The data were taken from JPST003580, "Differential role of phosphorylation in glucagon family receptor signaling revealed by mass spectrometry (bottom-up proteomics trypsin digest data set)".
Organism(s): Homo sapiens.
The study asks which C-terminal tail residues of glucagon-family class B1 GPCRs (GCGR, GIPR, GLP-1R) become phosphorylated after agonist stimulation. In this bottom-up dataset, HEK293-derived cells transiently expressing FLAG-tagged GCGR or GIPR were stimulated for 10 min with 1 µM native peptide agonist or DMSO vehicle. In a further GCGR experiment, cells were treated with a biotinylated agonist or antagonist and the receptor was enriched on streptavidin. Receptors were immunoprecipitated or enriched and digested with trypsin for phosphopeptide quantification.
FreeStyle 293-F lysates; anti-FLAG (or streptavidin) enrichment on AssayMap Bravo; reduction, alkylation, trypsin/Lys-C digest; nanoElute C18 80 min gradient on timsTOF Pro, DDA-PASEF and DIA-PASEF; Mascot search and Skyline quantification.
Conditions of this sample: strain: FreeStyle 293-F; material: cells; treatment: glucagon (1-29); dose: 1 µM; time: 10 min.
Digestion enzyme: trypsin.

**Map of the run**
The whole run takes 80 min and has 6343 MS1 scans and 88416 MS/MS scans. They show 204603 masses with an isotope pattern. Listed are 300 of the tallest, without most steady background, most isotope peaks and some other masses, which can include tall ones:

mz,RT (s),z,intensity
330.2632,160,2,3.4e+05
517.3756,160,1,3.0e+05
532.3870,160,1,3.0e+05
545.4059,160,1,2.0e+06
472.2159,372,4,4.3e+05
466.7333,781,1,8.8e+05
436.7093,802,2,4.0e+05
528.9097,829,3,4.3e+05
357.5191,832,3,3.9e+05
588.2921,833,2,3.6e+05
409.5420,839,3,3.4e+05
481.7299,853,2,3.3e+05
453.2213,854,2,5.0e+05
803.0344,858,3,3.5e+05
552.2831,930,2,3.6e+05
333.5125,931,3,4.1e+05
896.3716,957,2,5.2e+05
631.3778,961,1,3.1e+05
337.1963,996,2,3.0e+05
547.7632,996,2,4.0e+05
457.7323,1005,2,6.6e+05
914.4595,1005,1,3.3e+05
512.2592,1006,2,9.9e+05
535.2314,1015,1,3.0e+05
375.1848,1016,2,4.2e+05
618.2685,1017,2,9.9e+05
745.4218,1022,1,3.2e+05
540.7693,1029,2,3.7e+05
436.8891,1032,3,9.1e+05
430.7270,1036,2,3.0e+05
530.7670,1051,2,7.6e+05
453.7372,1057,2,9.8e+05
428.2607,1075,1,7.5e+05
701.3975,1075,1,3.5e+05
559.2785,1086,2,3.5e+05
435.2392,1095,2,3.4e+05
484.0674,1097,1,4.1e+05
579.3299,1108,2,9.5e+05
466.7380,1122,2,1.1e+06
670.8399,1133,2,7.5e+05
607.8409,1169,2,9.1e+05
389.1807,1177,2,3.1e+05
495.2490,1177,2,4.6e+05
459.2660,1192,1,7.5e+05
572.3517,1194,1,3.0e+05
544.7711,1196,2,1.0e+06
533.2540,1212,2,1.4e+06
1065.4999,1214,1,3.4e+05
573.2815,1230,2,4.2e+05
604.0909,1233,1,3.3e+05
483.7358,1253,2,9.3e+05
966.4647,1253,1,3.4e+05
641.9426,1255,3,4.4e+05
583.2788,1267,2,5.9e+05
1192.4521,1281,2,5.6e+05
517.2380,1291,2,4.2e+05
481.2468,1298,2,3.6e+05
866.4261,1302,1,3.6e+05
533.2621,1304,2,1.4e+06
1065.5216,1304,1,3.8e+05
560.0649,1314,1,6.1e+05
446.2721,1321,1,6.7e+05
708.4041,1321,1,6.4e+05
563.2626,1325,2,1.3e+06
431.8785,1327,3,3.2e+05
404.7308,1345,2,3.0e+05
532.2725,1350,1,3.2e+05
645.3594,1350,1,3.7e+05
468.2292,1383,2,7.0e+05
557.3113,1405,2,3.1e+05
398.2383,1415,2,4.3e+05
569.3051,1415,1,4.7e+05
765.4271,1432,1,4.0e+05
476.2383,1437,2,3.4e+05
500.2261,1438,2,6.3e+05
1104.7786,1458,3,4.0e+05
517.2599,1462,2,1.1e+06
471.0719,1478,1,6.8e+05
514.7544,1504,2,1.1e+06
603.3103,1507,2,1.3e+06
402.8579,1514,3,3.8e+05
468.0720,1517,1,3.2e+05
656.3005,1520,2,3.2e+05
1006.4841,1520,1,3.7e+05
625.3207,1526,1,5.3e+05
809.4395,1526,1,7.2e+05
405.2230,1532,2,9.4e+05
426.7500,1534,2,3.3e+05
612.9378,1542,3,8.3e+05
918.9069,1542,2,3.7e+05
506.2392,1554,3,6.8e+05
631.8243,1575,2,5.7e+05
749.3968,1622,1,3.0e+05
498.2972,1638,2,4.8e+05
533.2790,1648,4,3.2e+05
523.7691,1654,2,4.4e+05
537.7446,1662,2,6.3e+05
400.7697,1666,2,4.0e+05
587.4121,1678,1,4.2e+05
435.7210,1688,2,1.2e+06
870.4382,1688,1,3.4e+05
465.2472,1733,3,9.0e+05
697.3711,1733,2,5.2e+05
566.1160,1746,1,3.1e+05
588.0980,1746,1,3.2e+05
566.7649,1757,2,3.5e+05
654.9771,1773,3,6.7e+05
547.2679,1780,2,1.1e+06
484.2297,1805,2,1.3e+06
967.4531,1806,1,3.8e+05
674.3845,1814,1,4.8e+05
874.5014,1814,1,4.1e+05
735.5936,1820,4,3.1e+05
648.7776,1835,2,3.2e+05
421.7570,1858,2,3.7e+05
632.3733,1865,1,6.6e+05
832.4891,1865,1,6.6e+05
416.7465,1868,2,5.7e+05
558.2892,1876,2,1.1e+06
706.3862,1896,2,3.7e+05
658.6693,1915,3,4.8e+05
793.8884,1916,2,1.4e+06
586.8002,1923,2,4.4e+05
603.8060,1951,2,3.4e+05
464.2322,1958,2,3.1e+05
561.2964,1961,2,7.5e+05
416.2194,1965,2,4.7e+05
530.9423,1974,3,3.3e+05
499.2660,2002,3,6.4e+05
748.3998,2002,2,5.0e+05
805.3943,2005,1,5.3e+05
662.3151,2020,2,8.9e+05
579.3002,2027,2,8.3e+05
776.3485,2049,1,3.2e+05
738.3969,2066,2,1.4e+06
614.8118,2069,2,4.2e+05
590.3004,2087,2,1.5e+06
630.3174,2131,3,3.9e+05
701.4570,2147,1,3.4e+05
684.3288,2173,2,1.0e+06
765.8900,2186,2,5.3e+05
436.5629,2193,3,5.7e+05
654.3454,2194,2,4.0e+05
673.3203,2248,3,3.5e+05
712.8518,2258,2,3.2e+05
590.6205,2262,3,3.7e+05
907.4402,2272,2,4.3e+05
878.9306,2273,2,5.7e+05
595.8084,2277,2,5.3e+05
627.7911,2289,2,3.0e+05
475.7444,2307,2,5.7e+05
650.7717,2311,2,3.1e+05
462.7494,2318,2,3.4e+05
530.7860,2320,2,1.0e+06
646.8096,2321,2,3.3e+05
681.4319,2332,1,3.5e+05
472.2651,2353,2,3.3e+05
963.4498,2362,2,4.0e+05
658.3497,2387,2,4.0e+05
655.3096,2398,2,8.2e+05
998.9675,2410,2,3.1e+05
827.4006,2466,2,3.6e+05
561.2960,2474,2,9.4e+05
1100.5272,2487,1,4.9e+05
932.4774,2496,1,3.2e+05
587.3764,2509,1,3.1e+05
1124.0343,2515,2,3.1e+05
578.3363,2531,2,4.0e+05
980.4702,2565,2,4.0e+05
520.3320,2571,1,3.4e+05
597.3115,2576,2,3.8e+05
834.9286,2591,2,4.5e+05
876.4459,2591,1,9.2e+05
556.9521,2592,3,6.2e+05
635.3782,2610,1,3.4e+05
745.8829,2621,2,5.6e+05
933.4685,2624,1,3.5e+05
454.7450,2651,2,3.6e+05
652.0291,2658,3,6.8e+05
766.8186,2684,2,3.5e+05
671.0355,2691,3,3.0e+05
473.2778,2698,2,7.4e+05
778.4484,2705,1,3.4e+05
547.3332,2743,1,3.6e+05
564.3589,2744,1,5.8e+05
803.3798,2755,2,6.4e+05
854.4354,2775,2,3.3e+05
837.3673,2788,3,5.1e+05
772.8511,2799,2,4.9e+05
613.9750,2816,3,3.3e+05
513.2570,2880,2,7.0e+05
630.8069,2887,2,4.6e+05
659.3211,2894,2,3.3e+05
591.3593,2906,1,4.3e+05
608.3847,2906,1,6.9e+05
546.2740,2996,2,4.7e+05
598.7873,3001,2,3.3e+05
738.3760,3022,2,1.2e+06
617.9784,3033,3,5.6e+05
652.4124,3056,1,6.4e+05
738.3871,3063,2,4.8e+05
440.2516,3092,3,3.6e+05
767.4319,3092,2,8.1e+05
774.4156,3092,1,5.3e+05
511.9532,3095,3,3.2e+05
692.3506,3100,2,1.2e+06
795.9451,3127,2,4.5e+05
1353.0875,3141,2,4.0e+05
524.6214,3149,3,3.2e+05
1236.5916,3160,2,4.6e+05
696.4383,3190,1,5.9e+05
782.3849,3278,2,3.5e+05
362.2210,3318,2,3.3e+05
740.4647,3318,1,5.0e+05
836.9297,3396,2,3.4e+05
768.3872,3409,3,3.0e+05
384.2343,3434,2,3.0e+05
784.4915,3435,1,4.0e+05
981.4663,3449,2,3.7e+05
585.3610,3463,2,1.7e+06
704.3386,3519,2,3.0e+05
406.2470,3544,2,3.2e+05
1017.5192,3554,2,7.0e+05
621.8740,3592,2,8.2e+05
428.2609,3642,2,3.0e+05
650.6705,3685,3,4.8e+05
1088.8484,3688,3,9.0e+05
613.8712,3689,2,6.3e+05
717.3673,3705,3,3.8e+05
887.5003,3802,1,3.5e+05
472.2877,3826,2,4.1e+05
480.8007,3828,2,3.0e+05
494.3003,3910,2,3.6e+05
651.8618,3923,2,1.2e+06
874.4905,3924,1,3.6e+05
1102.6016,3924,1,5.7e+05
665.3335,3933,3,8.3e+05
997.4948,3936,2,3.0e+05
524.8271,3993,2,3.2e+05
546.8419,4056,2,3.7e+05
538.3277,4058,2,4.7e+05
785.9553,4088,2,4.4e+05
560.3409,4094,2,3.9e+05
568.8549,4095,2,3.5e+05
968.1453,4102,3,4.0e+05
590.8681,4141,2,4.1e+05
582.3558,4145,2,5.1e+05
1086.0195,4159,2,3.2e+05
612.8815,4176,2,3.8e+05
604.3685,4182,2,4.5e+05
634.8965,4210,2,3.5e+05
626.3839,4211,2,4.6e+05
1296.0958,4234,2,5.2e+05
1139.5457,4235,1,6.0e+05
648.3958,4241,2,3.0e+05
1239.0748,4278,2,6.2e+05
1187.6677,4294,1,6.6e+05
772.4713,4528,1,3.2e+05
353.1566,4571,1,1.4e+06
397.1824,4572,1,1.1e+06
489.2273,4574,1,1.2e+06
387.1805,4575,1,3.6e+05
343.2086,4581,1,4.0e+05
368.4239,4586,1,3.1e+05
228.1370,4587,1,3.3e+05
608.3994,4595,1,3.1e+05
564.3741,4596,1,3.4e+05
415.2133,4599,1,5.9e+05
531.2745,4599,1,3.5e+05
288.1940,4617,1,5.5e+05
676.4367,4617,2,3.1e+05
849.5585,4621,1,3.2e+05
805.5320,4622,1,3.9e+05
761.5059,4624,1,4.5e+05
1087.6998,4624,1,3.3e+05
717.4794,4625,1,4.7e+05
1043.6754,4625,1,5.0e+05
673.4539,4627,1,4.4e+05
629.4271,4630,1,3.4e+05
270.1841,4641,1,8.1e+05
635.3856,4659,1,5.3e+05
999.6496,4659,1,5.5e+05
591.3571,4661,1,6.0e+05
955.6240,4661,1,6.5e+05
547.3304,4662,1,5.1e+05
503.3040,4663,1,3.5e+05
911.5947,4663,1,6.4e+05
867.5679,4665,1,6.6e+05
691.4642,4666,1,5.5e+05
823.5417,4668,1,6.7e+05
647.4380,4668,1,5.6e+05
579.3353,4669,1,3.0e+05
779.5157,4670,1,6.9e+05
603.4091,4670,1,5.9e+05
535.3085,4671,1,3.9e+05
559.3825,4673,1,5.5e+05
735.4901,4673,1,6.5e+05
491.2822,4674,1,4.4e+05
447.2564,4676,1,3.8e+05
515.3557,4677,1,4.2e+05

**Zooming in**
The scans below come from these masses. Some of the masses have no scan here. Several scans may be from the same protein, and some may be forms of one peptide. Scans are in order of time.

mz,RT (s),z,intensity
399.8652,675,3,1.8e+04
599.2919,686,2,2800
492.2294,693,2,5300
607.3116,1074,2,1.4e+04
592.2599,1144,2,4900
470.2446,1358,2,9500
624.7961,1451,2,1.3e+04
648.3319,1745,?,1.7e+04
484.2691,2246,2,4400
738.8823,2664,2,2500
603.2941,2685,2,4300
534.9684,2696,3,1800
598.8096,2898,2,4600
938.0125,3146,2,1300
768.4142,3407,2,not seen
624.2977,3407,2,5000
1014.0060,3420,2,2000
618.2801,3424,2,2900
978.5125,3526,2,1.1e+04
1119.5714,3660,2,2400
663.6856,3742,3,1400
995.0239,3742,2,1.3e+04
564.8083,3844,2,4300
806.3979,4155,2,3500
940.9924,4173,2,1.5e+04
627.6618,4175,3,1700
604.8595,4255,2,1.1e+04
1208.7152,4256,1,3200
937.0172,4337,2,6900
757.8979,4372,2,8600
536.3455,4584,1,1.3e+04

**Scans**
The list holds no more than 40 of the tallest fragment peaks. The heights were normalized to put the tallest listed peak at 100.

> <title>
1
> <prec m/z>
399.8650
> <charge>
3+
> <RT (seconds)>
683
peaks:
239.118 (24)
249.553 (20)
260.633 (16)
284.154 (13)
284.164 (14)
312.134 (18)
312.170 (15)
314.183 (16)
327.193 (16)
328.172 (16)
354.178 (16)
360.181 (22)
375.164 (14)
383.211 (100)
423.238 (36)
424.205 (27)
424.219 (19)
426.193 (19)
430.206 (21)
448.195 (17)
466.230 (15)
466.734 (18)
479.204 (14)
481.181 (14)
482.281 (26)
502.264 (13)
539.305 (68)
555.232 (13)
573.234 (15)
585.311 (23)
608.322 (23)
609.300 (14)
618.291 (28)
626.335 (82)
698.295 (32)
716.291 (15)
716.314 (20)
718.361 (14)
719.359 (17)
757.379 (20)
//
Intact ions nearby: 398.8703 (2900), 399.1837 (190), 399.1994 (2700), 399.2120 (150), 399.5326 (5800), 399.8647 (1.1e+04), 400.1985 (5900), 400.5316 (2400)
Best candidate: THTTMSGVAHR
Assignment confidence: confident
Interpreted peaks:
383.211 → y3
626.335 → y6
539.305 → y5
698.295 → b7-H2O
482.281 → y4
239.118 → b2
608.322 → y6-H2O
716.314 → b7
757.379 → y7
312.170 → a3
609.300 → y6-NH3

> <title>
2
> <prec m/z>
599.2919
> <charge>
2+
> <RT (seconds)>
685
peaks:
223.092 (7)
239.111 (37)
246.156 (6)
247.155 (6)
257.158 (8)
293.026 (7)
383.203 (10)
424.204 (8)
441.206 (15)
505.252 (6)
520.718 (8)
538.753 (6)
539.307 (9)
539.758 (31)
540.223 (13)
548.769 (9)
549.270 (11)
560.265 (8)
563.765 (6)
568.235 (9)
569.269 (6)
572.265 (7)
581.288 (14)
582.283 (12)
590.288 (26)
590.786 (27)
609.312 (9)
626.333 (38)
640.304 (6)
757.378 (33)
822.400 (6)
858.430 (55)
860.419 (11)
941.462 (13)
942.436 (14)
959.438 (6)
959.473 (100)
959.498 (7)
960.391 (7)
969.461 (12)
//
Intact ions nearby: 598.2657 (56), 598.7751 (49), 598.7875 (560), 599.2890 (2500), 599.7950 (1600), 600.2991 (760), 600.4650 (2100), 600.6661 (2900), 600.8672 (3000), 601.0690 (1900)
The same neutral mass as scan 1, in a different charge state and at about the same time. Recurring here: that scan's b2, y5, y6 and y7.
Best candidate: THTTMSGVAHR
Assignment confidence: confident
Interpreted peaks:
959.473 → y9
858.430 → y8
626.333 → y6
239.111 → b2
757.378 → y7
539.758 → y10-H2O^2
590.786 → p-NH3^2
590.288 → p-H2O^2
441.206 → b4
942.436 → y9-NH3
941.462 → y9-H2O
549.270 → y10^2 M+1
548.769 → y10^2
609.312 → y6-NH3
539.307 → y5

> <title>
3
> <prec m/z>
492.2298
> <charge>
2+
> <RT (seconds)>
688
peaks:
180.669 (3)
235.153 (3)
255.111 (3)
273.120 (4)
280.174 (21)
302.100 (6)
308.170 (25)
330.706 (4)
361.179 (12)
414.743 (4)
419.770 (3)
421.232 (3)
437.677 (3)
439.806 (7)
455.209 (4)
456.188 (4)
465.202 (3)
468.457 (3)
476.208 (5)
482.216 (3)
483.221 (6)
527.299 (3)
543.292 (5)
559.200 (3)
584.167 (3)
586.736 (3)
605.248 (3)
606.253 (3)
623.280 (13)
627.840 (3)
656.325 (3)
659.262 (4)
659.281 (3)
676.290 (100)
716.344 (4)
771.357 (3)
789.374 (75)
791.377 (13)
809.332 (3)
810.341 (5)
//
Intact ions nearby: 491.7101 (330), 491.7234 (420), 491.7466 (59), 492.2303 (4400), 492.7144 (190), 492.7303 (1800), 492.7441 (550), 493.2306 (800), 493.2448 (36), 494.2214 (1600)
Best candidate: H(+57.02)IAEDADR
Assignment confidence: tentative
Could also be: (+57.02)-HIAEDADR - tentative
Interpreted peaks for the first candidate:
676.290 → y6
789.374 → y7
308.170 → b2
280.174 → a2
623.280 → b5
361.179 → y3
483.221 → p-H2O^2
476.208 → y4
273.120 → y2-NH3
659.262 → y6-NH3
809.332 → b7
605.248 → y5
771.357 → y7-H2O

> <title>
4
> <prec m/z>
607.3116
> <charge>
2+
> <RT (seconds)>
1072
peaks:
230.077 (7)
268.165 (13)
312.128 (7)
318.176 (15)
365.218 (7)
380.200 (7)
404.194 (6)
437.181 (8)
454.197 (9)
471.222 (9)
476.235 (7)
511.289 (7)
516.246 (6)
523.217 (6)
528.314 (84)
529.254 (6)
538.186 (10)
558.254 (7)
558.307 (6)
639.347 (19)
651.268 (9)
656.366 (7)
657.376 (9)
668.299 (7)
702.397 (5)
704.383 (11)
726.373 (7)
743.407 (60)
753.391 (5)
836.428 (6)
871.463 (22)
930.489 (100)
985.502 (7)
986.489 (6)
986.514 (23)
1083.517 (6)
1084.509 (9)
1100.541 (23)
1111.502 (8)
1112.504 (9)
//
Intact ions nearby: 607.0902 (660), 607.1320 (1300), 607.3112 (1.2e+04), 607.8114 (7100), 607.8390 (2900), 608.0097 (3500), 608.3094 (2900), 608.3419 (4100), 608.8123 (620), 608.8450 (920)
Best candidate: IDNQSQPLGNK
Assignment confidence: confident
Interpreted peaks:
528.314 → y5
743.407 → y7
1100.541 → y10
871.463 → y8
639.347 → y6-NH3
318.176 → y3
268.165 → PLG internal
471.222 → b4
454.197 → b4-NH3
511.289 → y5-NH3
558.254 → b5
668.299 → b6-H2O
726.373 → y7-NH3
230.077 → DN internal
985.502 → y9
656.366 → y6
1083.517 → y10-NH3

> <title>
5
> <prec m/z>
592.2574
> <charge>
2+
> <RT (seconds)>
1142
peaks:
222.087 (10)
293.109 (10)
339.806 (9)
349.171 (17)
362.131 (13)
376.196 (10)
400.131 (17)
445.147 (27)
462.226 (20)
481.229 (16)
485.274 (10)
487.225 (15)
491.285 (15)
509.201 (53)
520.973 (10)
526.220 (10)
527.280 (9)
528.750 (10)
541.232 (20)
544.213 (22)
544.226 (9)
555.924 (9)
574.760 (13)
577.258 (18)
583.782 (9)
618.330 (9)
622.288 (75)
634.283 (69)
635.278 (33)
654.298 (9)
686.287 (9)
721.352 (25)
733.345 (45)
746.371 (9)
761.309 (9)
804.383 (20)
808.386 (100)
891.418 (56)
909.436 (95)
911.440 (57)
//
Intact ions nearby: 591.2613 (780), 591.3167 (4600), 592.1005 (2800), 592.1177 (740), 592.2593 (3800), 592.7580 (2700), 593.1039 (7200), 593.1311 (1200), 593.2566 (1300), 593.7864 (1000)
Best candidate: M(+15.99)GNATAIC(+57.02)SDK
Assignment confidence: leaning
Interpreted peaks:
622.288 → y5
509.201 → y4
544.213 → b6-H2O
349.171 → y3
481.229 → y9-H2O^2

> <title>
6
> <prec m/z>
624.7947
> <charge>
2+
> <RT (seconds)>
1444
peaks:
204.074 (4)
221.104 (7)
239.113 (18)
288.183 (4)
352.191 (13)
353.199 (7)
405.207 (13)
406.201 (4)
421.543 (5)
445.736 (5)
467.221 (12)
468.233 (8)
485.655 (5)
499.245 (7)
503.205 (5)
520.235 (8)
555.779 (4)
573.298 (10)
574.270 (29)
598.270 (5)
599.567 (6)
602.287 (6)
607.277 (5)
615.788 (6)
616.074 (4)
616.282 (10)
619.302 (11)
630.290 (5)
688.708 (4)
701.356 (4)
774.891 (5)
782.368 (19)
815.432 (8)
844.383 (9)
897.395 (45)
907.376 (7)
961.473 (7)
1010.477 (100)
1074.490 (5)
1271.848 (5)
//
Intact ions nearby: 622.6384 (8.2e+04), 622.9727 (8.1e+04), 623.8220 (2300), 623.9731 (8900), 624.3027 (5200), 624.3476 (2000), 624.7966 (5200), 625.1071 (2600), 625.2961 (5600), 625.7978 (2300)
Best candidate: THLDYVDTER
Assignment confidence: confident
Interpreted peaks:
1010.477 → y8
897.395 → y7
574.270 → y9^2
782.368 → y6
239.113 → b2
405.207 → y3
352.191 → b3
467.221 → b4
619.302 → y5
616.282 → p-NH3^2
844.383 → b7
520.235 → y4
221.104 → b2-H2O
602.287 → y5-NH3
615.788 → p-H2O^2
630.290 → b5
1074.490 → b9
503.205 → y4-NH3

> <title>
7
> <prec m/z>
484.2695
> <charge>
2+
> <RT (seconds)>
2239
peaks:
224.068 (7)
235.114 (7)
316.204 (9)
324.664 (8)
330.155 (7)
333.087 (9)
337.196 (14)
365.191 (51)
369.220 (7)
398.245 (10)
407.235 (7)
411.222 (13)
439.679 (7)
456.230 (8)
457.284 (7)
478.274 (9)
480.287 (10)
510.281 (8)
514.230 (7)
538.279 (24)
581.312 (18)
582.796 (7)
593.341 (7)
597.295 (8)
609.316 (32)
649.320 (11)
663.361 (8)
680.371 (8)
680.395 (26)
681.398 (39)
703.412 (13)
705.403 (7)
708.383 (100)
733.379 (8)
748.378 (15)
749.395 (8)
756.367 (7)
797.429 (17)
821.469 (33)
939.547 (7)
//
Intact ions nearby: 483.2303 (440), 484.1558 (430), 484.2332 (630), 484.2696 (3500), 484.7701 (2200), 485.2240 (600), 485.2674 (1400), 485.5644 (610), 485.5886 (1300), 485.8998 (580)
Best candidate: AVGHPFVIQ
Assignment confidence: confident
Interpreted peaks:
708.383 → b7
365.191 → b4
821.469 → b8
609.316 → b6
797.429 → y7
337.196 → a4
457.284 → PFVI internal

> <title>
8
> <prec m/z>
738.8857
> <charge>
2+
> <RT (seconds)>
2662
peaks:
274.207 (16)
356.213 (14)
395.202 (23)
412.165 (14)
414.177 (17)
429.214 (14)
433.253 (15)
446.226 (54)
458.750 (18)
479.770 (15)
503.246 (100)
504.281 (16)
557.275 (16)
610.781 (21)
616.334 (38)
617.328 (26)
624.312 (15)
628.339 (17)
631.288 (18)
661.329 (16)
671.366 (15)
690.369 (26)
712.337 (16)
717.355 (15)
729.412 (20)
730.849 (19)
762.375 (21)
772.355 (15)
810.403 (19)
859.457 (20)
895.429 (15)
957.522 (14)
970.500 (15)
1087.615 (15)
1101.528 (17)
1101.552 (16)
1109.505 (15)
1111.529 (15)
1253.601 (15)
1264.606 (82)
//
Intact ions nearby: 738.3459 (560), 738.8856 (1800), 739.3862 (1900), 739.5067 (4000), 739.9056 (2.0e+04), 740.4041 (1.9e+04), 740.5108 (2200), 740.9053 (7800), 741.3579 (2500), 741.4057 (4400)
Best candidate: LVYDQELLGPSDK
Assignment confidence: confident
Interpreted peaks:
503.246 → y5
1264.606 → y11
446.226 → y4
616.334 → y6
729.412 → y7
1101.552 → y10

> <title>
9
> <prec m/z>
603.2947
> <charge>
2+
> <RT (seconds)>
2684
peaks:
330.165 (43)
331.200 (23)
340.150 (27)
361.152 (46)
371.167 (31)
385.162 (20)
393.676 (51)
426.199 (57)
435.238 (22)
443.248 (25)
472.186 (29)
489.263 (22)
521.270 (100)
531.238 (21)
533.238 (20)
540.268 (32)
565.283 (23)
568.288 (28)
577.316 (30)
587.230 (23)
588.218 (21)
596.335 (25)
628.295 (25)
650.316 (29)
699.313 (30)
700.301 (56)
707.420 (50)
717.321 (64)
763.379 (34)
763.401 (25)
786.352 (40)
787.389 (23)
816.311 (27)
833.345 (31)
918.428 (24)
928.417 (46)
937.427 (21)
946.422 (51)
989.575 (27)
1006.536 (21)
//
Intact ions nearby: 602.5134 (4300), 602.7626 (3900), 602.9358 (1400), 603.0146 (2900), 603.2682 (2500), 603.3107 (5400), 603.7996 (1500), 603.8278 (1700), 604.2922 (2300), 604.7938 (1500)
Best candidate: C(+57.02)LSENISAAIQ
Assignment confidence: leaning
Interpreted peaks:
717.321 → b6
700.301 → b6-NH3
946.422 → b9
361.152 → b3
928.417 → b9-H2O
330.165 → LSE internal
786.352 → b7-H2O
699.313 → b6-H2O
472.186 → b4-H2O
918.428 → a9
331.200 → y3
489.263 → y5

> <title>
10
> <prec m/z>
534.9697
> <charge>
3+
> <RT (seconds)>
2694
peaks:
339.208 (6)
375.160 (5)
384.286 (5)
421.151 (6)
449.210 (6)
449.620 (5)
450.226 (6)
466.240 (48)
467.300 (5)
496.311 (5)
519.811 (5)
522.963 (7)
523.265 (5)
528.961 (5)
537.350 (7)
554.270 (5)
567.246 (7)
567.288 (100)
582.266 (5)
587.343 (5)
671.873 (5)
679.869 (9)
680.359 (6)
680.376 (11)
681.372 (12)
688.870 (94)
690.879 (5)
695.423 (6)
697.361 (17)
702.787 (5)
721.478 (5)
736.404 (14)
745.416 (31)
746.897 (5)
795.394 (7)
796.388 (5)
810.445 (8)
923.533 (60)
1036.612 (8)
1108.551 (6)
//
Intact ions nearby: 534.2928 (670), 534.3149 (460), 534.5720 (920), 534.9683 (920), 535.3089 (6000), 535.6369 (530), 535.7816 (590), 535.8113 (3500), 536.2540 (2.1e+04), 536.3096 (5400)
Best candidate: ILLRPGASDLTGSFR
Assignment confidence: confident
Interpreted peaks:
567.288 → y5
688.870 → y13^2
923.533 → b9
466.240 → y4
745.416 → y14^2
736.404 → y14-H2O^2
680.376 → y6
679.869 → y13-H2O^2
1036.612 → b10
795.394 → y7
449.210 → y4-NH3
680.359 → y13-NH3^2
528.961 → p-H2O^3
554.270 → y11^2
721.478 → b7

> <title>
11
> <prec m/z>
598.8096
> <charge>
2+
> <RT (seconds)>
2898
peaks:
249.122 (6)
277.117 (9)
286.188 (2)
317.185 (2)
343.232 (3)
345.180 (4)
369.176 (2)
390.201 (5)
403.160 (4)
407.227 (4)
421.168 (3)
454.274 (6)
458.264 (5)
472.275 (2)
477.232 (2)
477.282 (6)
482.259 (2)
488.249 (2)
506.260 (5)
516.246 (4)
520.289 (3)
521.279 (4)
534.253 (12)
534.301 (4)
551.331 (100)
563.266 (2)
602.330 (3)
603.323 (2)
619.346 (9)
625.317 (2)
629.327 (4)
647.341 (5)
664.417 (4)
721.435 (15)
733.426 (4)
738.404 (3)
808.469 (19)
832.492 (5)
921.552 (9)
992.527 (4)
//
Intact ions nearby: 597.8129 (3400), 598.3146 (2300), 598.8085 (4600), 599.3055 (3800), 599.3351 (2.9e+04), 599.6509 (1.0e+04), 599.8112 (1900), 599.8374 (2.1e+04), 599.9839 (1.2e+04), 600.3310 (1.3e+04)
Best candidate: IYFPIRDSW
Assignment confidence: tentative
Interpreted peaks:
992.527 → b8
521.279 → b4
488.249 → b8-NH3^2
563.266 → y4

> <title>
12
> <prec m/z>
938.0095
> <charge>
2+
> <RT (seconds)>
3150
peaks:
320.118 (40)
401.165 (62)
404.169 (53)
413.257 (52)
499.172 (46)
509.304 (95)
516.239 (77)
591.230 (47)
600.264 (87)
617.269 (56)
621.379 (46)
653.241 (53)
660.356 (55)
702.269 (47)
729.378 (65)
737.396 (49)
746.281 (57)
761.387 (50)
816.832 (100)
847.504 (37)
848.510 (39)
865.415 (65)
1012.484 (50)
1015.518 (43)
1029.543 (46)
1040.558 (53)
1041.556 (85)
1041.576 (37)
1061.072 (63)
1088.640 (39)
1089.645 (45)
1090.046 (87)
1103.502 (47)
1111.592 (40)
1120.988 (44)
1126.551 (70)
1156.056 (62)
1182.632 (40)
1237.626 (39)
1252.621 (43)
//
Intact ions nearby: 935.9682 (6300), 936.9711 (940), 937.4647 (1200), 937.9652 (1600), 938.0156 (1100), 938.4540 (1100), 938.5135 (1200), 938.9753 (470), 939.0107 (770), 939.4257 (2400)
Best candidate: VC(+57.02)QQTGLQIPQLPAPPK
Assignment confidence: tentative
Interpreted peaks:
509.304 → y5
617.269 → b5
1089.645 → y10 M+1
848.510 → y8 M+1
1088.640 → y10
847.504 → y8

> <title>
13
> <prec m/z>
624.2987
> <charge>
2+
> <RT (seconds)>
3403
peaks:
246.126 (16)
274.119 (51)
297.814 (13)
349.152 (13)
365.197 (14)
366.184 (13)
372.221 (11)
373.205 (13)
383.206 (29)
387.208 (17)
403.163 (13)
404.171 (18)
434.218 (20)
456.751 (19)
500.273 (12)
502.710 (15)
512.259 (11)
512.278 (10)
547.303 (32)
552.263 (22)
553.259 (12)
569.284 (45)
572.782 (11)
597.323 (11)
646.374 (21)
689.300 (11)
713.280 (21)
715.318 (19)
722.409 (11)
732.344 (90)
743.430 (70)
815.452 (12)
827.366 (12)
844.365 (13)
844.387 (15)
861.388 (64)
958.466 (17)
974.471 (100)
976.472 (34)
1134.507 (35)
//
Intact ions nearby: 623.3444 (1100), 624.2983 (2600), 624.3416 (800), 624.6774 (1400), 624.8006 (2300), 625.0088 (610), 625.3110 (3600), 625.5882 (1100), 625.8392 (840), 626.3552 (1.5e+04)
Best candidate: IC(+57.02)LEYWNHL
Assignment confidence: confident
Interpreted peaks:
974.471 → y7
732.344 → y5
861.388 → y6
274.119 → b2
569.284 → y4
1134.507 → y8
383.206 → y3
552.263 → y4-NH3
715.318 → y5-NH3
387.208 → b3
246.126 → a2
366.184 → y3-NH3
403.163 → C(+57.02)LE internal
844.365 → y6-NH3

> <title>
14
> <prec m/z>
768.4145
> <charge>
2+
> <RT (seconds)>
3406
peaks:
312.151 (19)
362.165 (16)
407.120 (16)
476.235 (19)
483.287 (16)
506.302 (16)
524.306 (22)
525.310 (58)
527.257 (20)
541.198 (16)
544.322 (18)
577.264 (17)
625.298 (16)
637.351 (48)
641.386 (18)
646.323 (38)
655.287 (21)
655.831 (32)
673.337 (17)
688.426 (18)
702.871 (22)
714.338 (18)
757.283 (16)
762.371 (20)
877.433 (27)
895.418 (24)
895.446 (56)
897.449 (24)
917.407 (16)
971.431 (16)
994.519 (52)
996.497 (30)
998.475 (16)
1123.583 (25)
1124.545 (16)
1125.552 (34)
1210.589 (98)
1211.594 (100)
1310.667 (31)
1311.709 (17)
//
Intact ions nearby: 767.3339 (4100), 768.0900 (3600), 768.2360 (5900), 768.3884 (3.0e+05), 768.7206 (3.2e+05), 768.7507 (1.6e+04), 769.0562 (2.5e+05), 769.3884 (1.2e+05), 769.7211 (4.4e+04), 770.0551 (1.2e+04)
Best candidate: LLVSEVEETEIFK
Assignment confidence: fairly confident
Interpreted peaks:
1211.594 → y10 M+1
1210.589 → y10
895.446 → y7
994.519 → y8
637.351 → y5
646.323 → y11-H2O^2
877.433 → y7-H2O
702.871 → y12-H2O^2
524.306 → b5-H2O
641.386 → b6

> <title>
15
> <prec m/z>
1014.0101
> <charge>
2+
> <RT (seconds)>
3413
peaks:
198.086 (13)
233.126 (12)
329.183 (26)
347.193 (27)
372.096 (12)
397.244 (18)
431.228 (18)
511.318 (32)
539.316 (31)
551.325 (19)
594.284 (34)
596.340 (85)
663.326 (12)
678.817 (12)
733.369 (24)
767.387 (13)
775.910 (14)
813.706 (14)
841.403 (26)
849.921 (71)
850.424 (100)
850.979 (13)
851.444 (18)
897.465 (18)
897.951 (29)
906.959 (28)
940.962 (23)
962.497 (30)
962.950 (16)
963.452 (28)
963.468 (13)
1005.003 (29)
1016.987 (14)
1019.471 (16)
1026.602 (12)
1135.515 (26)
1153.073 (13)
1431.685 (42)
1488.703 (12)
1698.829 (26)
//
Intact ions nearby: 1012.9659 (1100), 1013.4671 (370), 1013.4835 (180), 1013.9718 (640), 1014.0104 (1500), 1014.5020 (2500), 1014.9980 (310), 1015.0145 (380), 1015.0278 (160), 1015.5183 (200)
Best candidate: TNLPLGPSIDTHGETFLSQ
Assignment confidence: confident
Interpreted peaks:
850.424 → y16^2 M+1
596.340 → b6
849.921 → y16^2
1431.685 → y13
539.316 → b5
1005.003 → p-H2O^2
897.951 → y17-NH3^2
347.193 → y3
1698.829 → y16
329.183 → b3
841.403 → y16-NH3^2
940.962 → b18^2
897.465 → b17^2
1019.471 → y9
198.086 → b2-H2O
963.468 → y18^2
767.387 → b15^2
1488.703 → y14

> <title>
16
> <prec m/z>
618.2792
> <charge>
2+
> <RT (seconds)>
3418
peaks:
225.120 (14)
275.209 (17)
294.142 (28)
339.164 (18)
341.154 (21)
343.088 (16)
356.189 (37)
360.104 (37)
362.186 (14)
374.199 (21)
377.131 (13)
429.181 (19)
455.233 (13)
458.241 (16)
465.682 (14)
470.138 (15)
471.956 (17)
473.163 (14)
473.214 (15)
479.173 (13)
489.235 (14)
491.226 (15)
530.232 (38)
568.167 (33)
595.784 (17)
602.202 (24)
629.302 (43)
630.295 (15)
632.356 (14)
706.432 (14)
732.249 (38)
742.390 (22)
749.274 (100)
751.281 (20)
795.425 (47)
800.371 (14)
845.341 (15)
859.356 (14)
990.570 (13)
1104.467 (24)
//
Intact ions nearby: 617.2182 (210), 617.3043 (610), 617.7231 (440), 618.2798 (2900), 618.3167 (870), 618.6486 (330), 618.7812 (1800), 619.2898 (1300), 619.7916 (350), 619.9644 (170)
Best candidate: DDEQNFIQNL
Assignment confidence: confident
Interpreted peaks:
749.274 → b6
732.249 → b6-NH3
360.104 → b3
602.202 → b5
1104.467 → b9
374.199 → y3
845.341 → b7-NH3

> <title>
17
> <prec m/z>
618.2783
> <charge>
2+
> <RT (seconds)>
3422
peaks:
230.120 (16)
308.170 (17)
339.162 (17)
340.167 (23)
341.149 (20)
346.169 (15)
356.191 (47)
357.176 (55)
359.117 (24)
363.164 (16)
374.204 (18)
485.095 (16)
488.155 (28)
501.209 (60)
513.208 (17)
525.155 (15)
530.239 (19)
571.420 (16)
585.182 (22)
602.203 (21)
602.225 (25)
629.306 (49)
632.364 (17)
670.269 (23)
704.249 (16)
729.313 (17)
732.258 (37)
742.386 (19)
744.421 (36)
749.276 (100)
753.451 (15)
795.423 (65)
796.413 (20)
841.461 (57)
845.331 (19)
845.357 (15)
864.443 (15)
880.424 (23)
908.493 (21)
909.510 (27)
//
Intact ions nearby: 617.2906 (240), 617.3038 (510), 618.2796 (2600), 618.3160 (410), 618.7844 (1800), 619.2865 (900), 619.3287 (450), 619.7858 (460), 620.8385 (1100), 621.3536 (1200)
Same precursor as scan 16 and at about the same time. The peaks in common include that scan's b5, b6 and y3.
Best candidate: DDEQNFIQNL
Assignment confidence: leaning
Interpreted peaks:
749.276 → b6
357.176 → y3-NH3
356.191 → y3-H2O
732.258 → b6-NH3
488.155 → b4
585.182 → b5-NH3
602.203 → b5
845.331 → b7-NH3
374.204 → y3

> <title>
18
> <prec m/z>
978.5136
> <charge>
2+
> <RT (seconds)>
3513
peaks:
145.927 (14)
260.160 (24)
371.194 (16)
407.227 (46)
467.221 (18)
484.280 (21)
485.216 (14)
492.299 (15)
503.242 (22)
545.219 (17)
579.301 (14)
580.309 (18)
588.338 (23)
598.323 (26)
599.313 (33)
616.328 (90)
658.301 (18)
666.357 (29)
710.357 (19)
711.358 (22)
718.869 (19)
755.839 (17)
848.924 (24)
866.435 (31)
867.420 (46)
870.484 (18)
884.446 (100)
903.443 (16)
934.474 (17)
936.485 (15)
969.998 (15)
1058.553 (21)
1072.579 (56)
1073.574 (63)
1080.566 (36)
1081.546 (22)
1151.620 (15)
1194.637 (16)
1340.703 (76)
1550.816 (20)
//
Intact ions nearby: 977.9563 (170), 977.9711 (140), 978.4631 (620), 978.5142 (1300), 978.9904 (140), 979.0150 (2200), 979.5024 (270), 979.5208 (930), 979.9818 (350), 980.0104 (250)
Best candidate: ISTSLNPGNPVNNQIFLQ
Assignment confidence: fairly confident
Interpreted peaks:
884.446 → b9
616.328 → b6
1340.703 → y12
1073.574 → y9 M+1
1072.579 → y9
407.227 → y3
867.420 → b9-NH3
1080.566 → b11
866.435 → b9-H2O
666.357 → PVNNQI internal
598.323 → b6-H2O
260.160 → y2
588.338 → a6
484.280 → b5-H2O
371.194 → b4-H2O
969.998 → p-NH3^2

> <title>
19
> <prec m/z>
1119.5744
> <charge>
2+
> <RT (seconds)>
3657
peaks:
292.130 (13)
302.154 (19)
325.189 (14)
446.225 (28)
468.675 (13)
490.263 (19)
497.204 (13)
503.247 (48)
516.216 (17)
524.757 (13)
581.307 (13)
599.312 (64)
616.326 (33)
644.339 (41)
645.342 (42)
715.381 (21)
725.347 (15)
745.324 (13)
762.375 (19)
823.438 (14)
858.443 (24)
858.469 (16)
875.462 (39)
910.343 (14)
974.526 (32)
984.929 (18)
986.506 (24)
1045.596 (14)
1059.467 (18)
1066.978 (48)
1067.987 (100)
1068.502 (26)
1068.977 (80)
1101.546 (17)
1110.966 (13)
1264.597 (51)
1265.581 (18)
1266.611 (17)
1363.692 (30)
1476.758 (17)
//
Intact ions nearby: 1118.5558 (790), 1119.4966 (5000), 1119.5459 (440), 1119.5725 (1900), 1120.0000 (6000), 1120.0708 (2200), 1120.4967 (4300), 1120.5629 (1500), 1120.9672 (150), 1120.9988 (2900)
Relative to scan 8, the neutral mass is about 761.38 Da heavier. Shared peaks include scan 8's y4, y5, y6, y10 and y11.
Best candidate: GSVAGGAVYLVYDQELLGPSDK
Assignment confidence: fairly confident
Interpreted peaks:
599.312 → b8
1264.597 → y11
503.247 → y5
875.462 → b10
616.326 → y6
974.526 → b11
1363.692 → y12
446.225 → y4
986.506 → y9
762.375 → b9
1101.546 → y10
1476.758 → y13
858.469 → y8
581.307 → b8-H2O

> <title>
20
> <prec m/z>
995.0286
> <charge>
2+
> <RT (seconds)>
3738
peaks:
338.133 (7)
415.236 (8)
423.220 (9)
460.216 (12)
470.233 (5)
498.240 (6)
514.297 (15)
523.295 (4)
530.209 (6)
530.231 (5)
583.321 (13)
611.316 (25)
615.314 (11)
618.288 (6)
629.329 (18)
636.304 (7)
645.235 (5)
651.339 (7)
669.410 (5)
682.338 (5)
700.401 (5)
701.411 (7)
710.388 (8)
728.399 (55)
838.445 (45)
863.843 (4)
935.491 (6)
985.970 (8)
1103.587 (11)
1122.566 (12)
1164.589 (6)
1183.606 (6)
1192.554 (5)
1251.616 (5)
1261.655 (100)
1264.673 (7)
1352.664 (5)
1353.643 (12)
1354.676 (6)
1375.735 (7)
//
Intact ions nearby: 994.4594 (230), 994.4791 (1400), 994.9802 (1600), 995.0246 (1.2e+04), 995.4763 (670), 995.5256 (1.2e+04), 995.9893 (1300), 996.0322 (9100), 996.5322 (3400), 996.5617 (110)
Best candidate: VDVPGFLPGTAQEYGGIIR
Assignment confidence: fairly confident
Interpreted peaks:
1261.655 → y12
728.399 → b7
838.445 → y16^2
615.314 → b6
415.236 → PGFL internal
710.388 → b7-H2O
935.491 → y8
700.401 → a7

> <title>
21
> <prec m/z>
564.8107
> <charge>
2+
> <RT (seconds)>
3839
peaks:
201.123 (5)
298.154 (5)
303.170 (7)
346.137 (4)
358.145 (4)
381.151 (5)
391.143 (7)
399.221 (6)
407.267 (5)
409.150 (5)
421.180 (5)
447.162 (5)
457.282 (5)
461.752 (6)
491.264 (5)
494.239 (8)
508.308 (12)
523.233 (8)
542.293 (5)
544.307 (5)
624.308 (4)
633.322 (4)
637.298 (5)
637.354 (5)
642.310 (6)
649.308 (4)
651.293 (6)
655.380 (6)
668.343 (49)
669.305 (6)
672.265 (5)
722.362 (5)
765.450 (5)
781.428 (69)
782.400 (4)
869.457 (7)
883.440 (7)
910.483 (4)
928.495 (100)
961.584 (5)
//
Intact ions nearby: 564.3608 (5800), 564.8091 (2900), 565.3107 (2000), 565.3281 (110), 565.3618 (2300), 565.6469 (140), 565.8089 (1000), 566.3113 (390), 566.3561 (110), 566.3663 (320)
Best candidate: SLFLC(+57.02)TFLK
Assignment confidence: confident
Interpreted peaks:
928.495 → y7
781.428 → y6
668.343 → y5
508.308 → y4
407.267 → y3
201.123 → b2
910.483 → y7-H2O

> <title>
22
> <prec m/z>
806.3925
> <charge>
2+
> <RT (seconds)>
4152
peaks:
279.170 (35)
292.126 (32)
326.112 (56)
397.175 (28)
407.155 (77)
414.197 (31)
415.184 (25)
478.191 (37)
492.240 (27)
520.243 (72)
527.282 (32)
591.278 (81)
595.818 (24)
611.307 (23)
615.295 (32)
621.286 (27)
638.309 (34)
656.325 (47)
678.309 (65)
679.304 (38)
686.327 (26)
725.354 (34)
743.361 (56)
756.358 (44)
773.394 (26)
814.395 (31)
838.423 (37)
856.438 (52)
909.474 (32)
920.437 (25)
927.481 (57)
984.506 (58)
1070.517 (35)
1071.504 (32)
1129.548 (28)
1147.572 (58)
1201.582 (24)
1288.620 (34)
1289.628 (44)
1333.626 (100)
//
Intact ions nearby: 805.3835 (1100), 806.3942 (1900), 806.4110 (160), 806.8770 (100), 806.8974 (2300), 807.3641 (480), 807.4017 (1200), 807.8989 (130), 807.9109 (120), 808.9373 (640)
Best candidate: IQEGVESLAGYADIF
Assignment confidence: confident
Interpreted peaks:
1333.626 → b13
407.155 → GYAD internal
1147.572 → b11
984.506 → b10
927.481 → b9
743.361 → b7
856.438 → b8
656.325 → b6
756.358 → y7
838.423 → b8-H2O
279.170 → y2
638.309 → b6-H2O
725.354 → b7-H2O
527.282 → b5
909.474 → b9-H2O
414.197 → QEGV internal
1129.548 → b11-H2O
415.184 → EGVE internal
1201.582 → b12-NH3

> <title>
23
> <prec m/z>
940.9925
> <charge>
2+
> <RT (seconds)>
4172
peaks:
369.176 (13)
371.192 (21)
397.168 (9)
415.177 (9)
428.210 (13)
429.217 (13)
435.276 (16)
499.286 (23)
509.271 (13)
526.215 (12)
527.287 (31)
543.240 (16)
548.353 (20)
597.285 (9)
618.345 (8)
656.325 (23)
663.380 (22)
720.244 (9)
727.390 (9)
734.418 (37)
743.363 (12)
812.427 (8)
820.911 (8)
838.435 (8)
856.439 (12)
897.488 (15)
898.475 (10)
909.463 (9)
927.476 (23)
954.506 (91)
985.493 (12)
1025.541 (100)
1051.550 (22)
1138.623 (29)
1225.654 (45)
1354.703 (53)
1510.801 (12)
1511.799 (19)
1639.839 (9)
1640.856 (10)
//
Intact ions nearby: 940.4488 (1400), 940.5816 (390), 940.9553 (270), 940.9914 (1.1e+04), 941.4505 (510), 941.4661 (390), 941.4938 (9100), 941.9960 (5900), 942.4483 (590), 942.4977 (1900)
Against scan 22, this peptide measures about 269.20 Da heavier. Recurring here: that scan's b5, b6, b7, b8 and b9. Shifted by that mass: scan 22's y7 to 1025.541 (y9 here).
Best candidate: IQEGVESLAGYADIFLR
Assignment confidence: confident
Interpreted peaks:
1025.541 → y9
954.506 → y8
1354.703 → y12
1225.654 → y11
734.418 → y6
527.287 → b5
1138.623 → y10
927.476 → b9
656.325 → b6
499.286 → a5
663.380 → y5
371.192 → b3
548.353 → y4
1511.799 → y14 M+1
435.276 → y3
897.488 → y7
428.210 → b4
509.271 → b5-H2O
1510.801 → y14
743.363 → b7
856.439 → b8
1640.856 → y15 M+1
909.463 → b9-H2O
1639.839 → y15
727.390 → y13^2
838.435 → b8-H2O

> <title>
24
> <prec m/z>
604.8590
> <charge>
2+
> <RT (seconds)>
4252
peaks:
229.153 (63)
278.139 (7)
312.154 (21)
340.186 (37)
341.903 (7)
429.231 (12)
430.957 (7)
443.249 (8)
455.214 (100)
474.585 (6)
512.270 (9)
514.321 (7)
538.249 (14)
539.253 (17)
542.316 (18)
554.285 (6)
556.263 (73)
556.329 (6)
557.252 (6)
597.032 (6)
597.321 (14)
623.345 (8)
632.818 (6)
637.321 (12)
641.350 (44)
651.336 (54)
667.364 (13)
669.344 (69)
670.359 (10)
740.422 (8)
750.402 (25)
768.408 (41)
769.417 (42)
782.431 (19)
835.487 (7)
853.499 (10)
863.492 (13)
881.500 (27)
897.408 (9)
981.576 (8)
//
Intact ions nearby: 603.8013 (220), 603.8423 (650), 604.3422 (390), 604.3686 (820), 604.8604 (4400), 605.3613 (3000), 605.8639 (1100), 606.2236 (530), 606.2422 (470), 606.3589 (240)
Best candidate: LVPELDTIVPL
Assignment confidence: fairly confident
Interpreted peaks:
455.214 → PELD internal
556.263 → PELDT internal
669.344 → PELDTI internal
229.153 → y2
768.408 → b7
340.186 → PEL internal
881.500 → b8
750.402 → b7-H2O
667.364 → b6
863.492 → b8-H2O
853.499 → a8
740.422 → a7
443.249 → LDTI internal

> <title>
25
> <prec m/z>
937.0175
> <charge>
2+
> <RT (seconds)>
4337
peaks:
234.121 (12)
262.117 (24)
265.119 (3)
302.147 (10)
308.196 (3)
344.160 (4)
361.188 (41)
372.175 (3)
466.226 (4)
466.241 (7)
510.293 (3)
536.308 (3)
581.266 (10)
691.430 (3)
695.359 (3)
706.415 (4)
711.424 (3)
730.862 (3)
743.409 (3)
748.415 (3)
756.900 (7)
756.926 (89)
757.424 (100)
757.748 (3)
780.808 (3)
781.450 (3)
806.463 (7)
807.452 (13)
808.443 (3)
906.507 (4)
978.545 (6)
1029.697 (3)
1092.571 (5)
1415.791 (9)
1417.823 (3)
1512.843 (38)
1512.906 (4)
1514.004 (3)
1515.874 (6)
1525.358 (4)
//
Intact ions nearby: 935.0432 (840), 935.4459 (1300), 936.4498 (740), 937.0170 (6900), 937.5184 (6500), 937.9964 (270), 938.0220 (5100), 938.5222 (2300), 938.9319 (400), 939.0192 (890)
Best candidate: NFVPPLLDAVLIDYQR
Assignment confidence: fairly confident
Interpreted peaks:
757.424 → y13^2 M+1
756.926 → y13^2
361.188 → b3
1512.843 → y13
262.117 → b2
234.121 → a2
581.266 → y4
1415.791 → y12
806.463 → y14^2
466.241 → y3
1092.571 → y9
906.507 → y7
344.160 → b3-NH3
510.293 → PLLDA internal
536.308 → PPLLD internal
308.196 → PPL internal
748.415 → y13-NH3^2

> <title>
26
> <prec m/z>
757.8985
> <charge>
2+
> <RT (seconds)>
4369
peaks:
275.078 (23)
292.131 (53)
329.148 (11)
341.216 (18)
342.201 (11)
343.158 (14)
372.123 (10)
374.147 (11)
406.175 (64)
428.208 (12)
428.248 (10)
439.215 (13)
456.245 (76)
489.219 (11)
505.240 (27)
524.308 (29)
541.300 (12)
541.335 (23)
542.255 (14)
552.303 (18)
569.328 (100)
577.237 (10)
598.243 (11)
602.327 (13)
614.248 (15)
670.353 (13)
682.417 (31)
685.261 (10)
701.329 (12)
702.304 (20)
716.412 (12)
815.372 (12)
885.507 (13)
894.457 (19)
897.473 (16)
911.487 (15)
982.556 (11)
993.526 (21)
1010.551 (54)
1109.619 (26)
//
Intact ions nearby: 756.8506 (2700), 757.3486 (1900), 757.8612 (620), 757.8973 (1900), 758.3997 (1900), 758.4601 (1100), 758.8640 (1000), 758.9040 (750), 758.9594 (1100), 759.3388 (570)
Best candidate: LDINLLDNVVNC(+57.02)L
Assignment confidence: confident
Interpreted peaks:
569.328 → b5
456.245 → b4
406.175 → y3
1010.551 → b9
292.131 → y2
682.417 → b6
505.240 → y4
1109.619 → b10
275.078 → NC(+57.02) internal
541.335 → a5
993.526 → b9-NH3
894.457 → b8-NH3
341.216 → INL internal
552.303 → b5-NH3
911.487 → b8
343.158 → DIN internal
439.215 → b4-NH3
815.372 → y7-H2O
701.329 → y6-NH3
329.148 → DNV internal
982.556 → a9
342.201 → b3
374.147 → VNC(+57.02) internal
428.248 → a4

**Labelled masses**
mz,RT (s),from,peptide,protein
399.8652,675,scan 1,THTTMSGVAHR,PCCB
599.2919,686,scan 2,THTTMSGVAHR,PCCB
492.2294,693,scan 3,H(+57.02)IAEDADR (site uncertain),TPM1
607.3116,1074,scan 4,IDNQSQPLGNK,TMOD1
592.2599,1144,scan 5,M(+15.99)GNATAIC(+57.02)SDK (uncertain),"ATP2B1 (or a close relative), if the peptide is right"
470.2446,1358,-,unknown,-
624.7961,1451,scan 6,THLDYVDTER,XPO1
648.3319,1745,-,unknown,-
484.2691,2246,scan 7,AVGHPFVIQ,XPO1
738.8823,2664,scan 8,LVYDQELLGPSDK,MICOS13
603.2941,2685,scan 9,C(+57.02)LSENISAAIQ (uncertain),"XPO1, if the peptide is right"
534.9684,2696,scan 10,ILLRPGASDLTGSFR,DPM1
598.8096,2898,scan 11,IYFPIRDSW (only a guess),"MICOS13, if the peptide is right"
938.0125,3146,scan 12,VC(+57.02)QQTGLQIPQLPAPPK (uncertain),"MICOS13, if the peptide is right"
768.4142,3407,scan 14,LLVSEVEETEIFK,XPO1
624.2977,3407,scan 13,IC(+57.02)LEYWNHL,XPO1
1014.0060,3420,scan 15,TNLPLGPSIDTHGETFLSQ,EXOC5
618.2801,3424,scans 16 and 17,DDEQNFIQNL,XPO1
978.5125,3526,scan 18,ISTSLNPGNPVNNQIFLQ,XPO1
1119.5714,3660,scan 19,GSVAGGAVYLVYDQELLGPSDK,MICOS13
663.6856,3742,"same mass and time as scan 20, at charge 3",VDVPGFLPGTAQEYGGIIR,PCCB
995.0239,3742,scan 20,VDVPGFLPGTAQEYGGIIR,PCCB
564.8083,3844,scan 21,SLFLC(+57.02)TFLK,XPO1
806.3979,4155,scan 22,IQEGVESLAGYADIF,PCCB
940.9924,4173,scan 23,IQEGVESLAGYADIFLR,PCCB
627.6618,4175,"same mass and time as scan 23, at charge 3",IQEGVESLAGYADIFLR,PCCB
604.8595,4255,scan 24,LVPELDTIVPL,PCCB
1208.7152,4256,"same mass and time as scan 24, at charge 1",LVPELDTIVPL,PCCB
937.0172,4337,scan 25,NFVPPLLDAVLIDYQR,XPO1
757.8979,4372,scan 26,LDINLLDNVVNC(+57.02)L,XPO1
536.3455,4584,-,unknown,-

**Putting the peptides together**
- Scans 1, 2, 20, 22, 23 and 24: 5 peptides of Propionyl-CoA carboxylase beta chain, mitochondrial (PCCB, P05166). These scans cover residues 166-182, 249-259, 298-308 and 392-410 of its 539 residues.
- Scans 6, 7, 13, 14, 16, 18, 21, 25 and 26: 9 peptides of Exportin-1 (XPO1, O14980). These scans cover residues 23-35, 313-331, 355-376, 465-474, 701-709, 775-790 and 958-975 of its 1071 residues. Scans 9 and 17 may belong here too.
- Scans 8 and 19: 2 peptides of MICOS complex subunit MIC13 (MICOS13, Q5XKP0). These scans cover residues 15-36 of its 118 residues. Scans 11 and 12 may belong here too.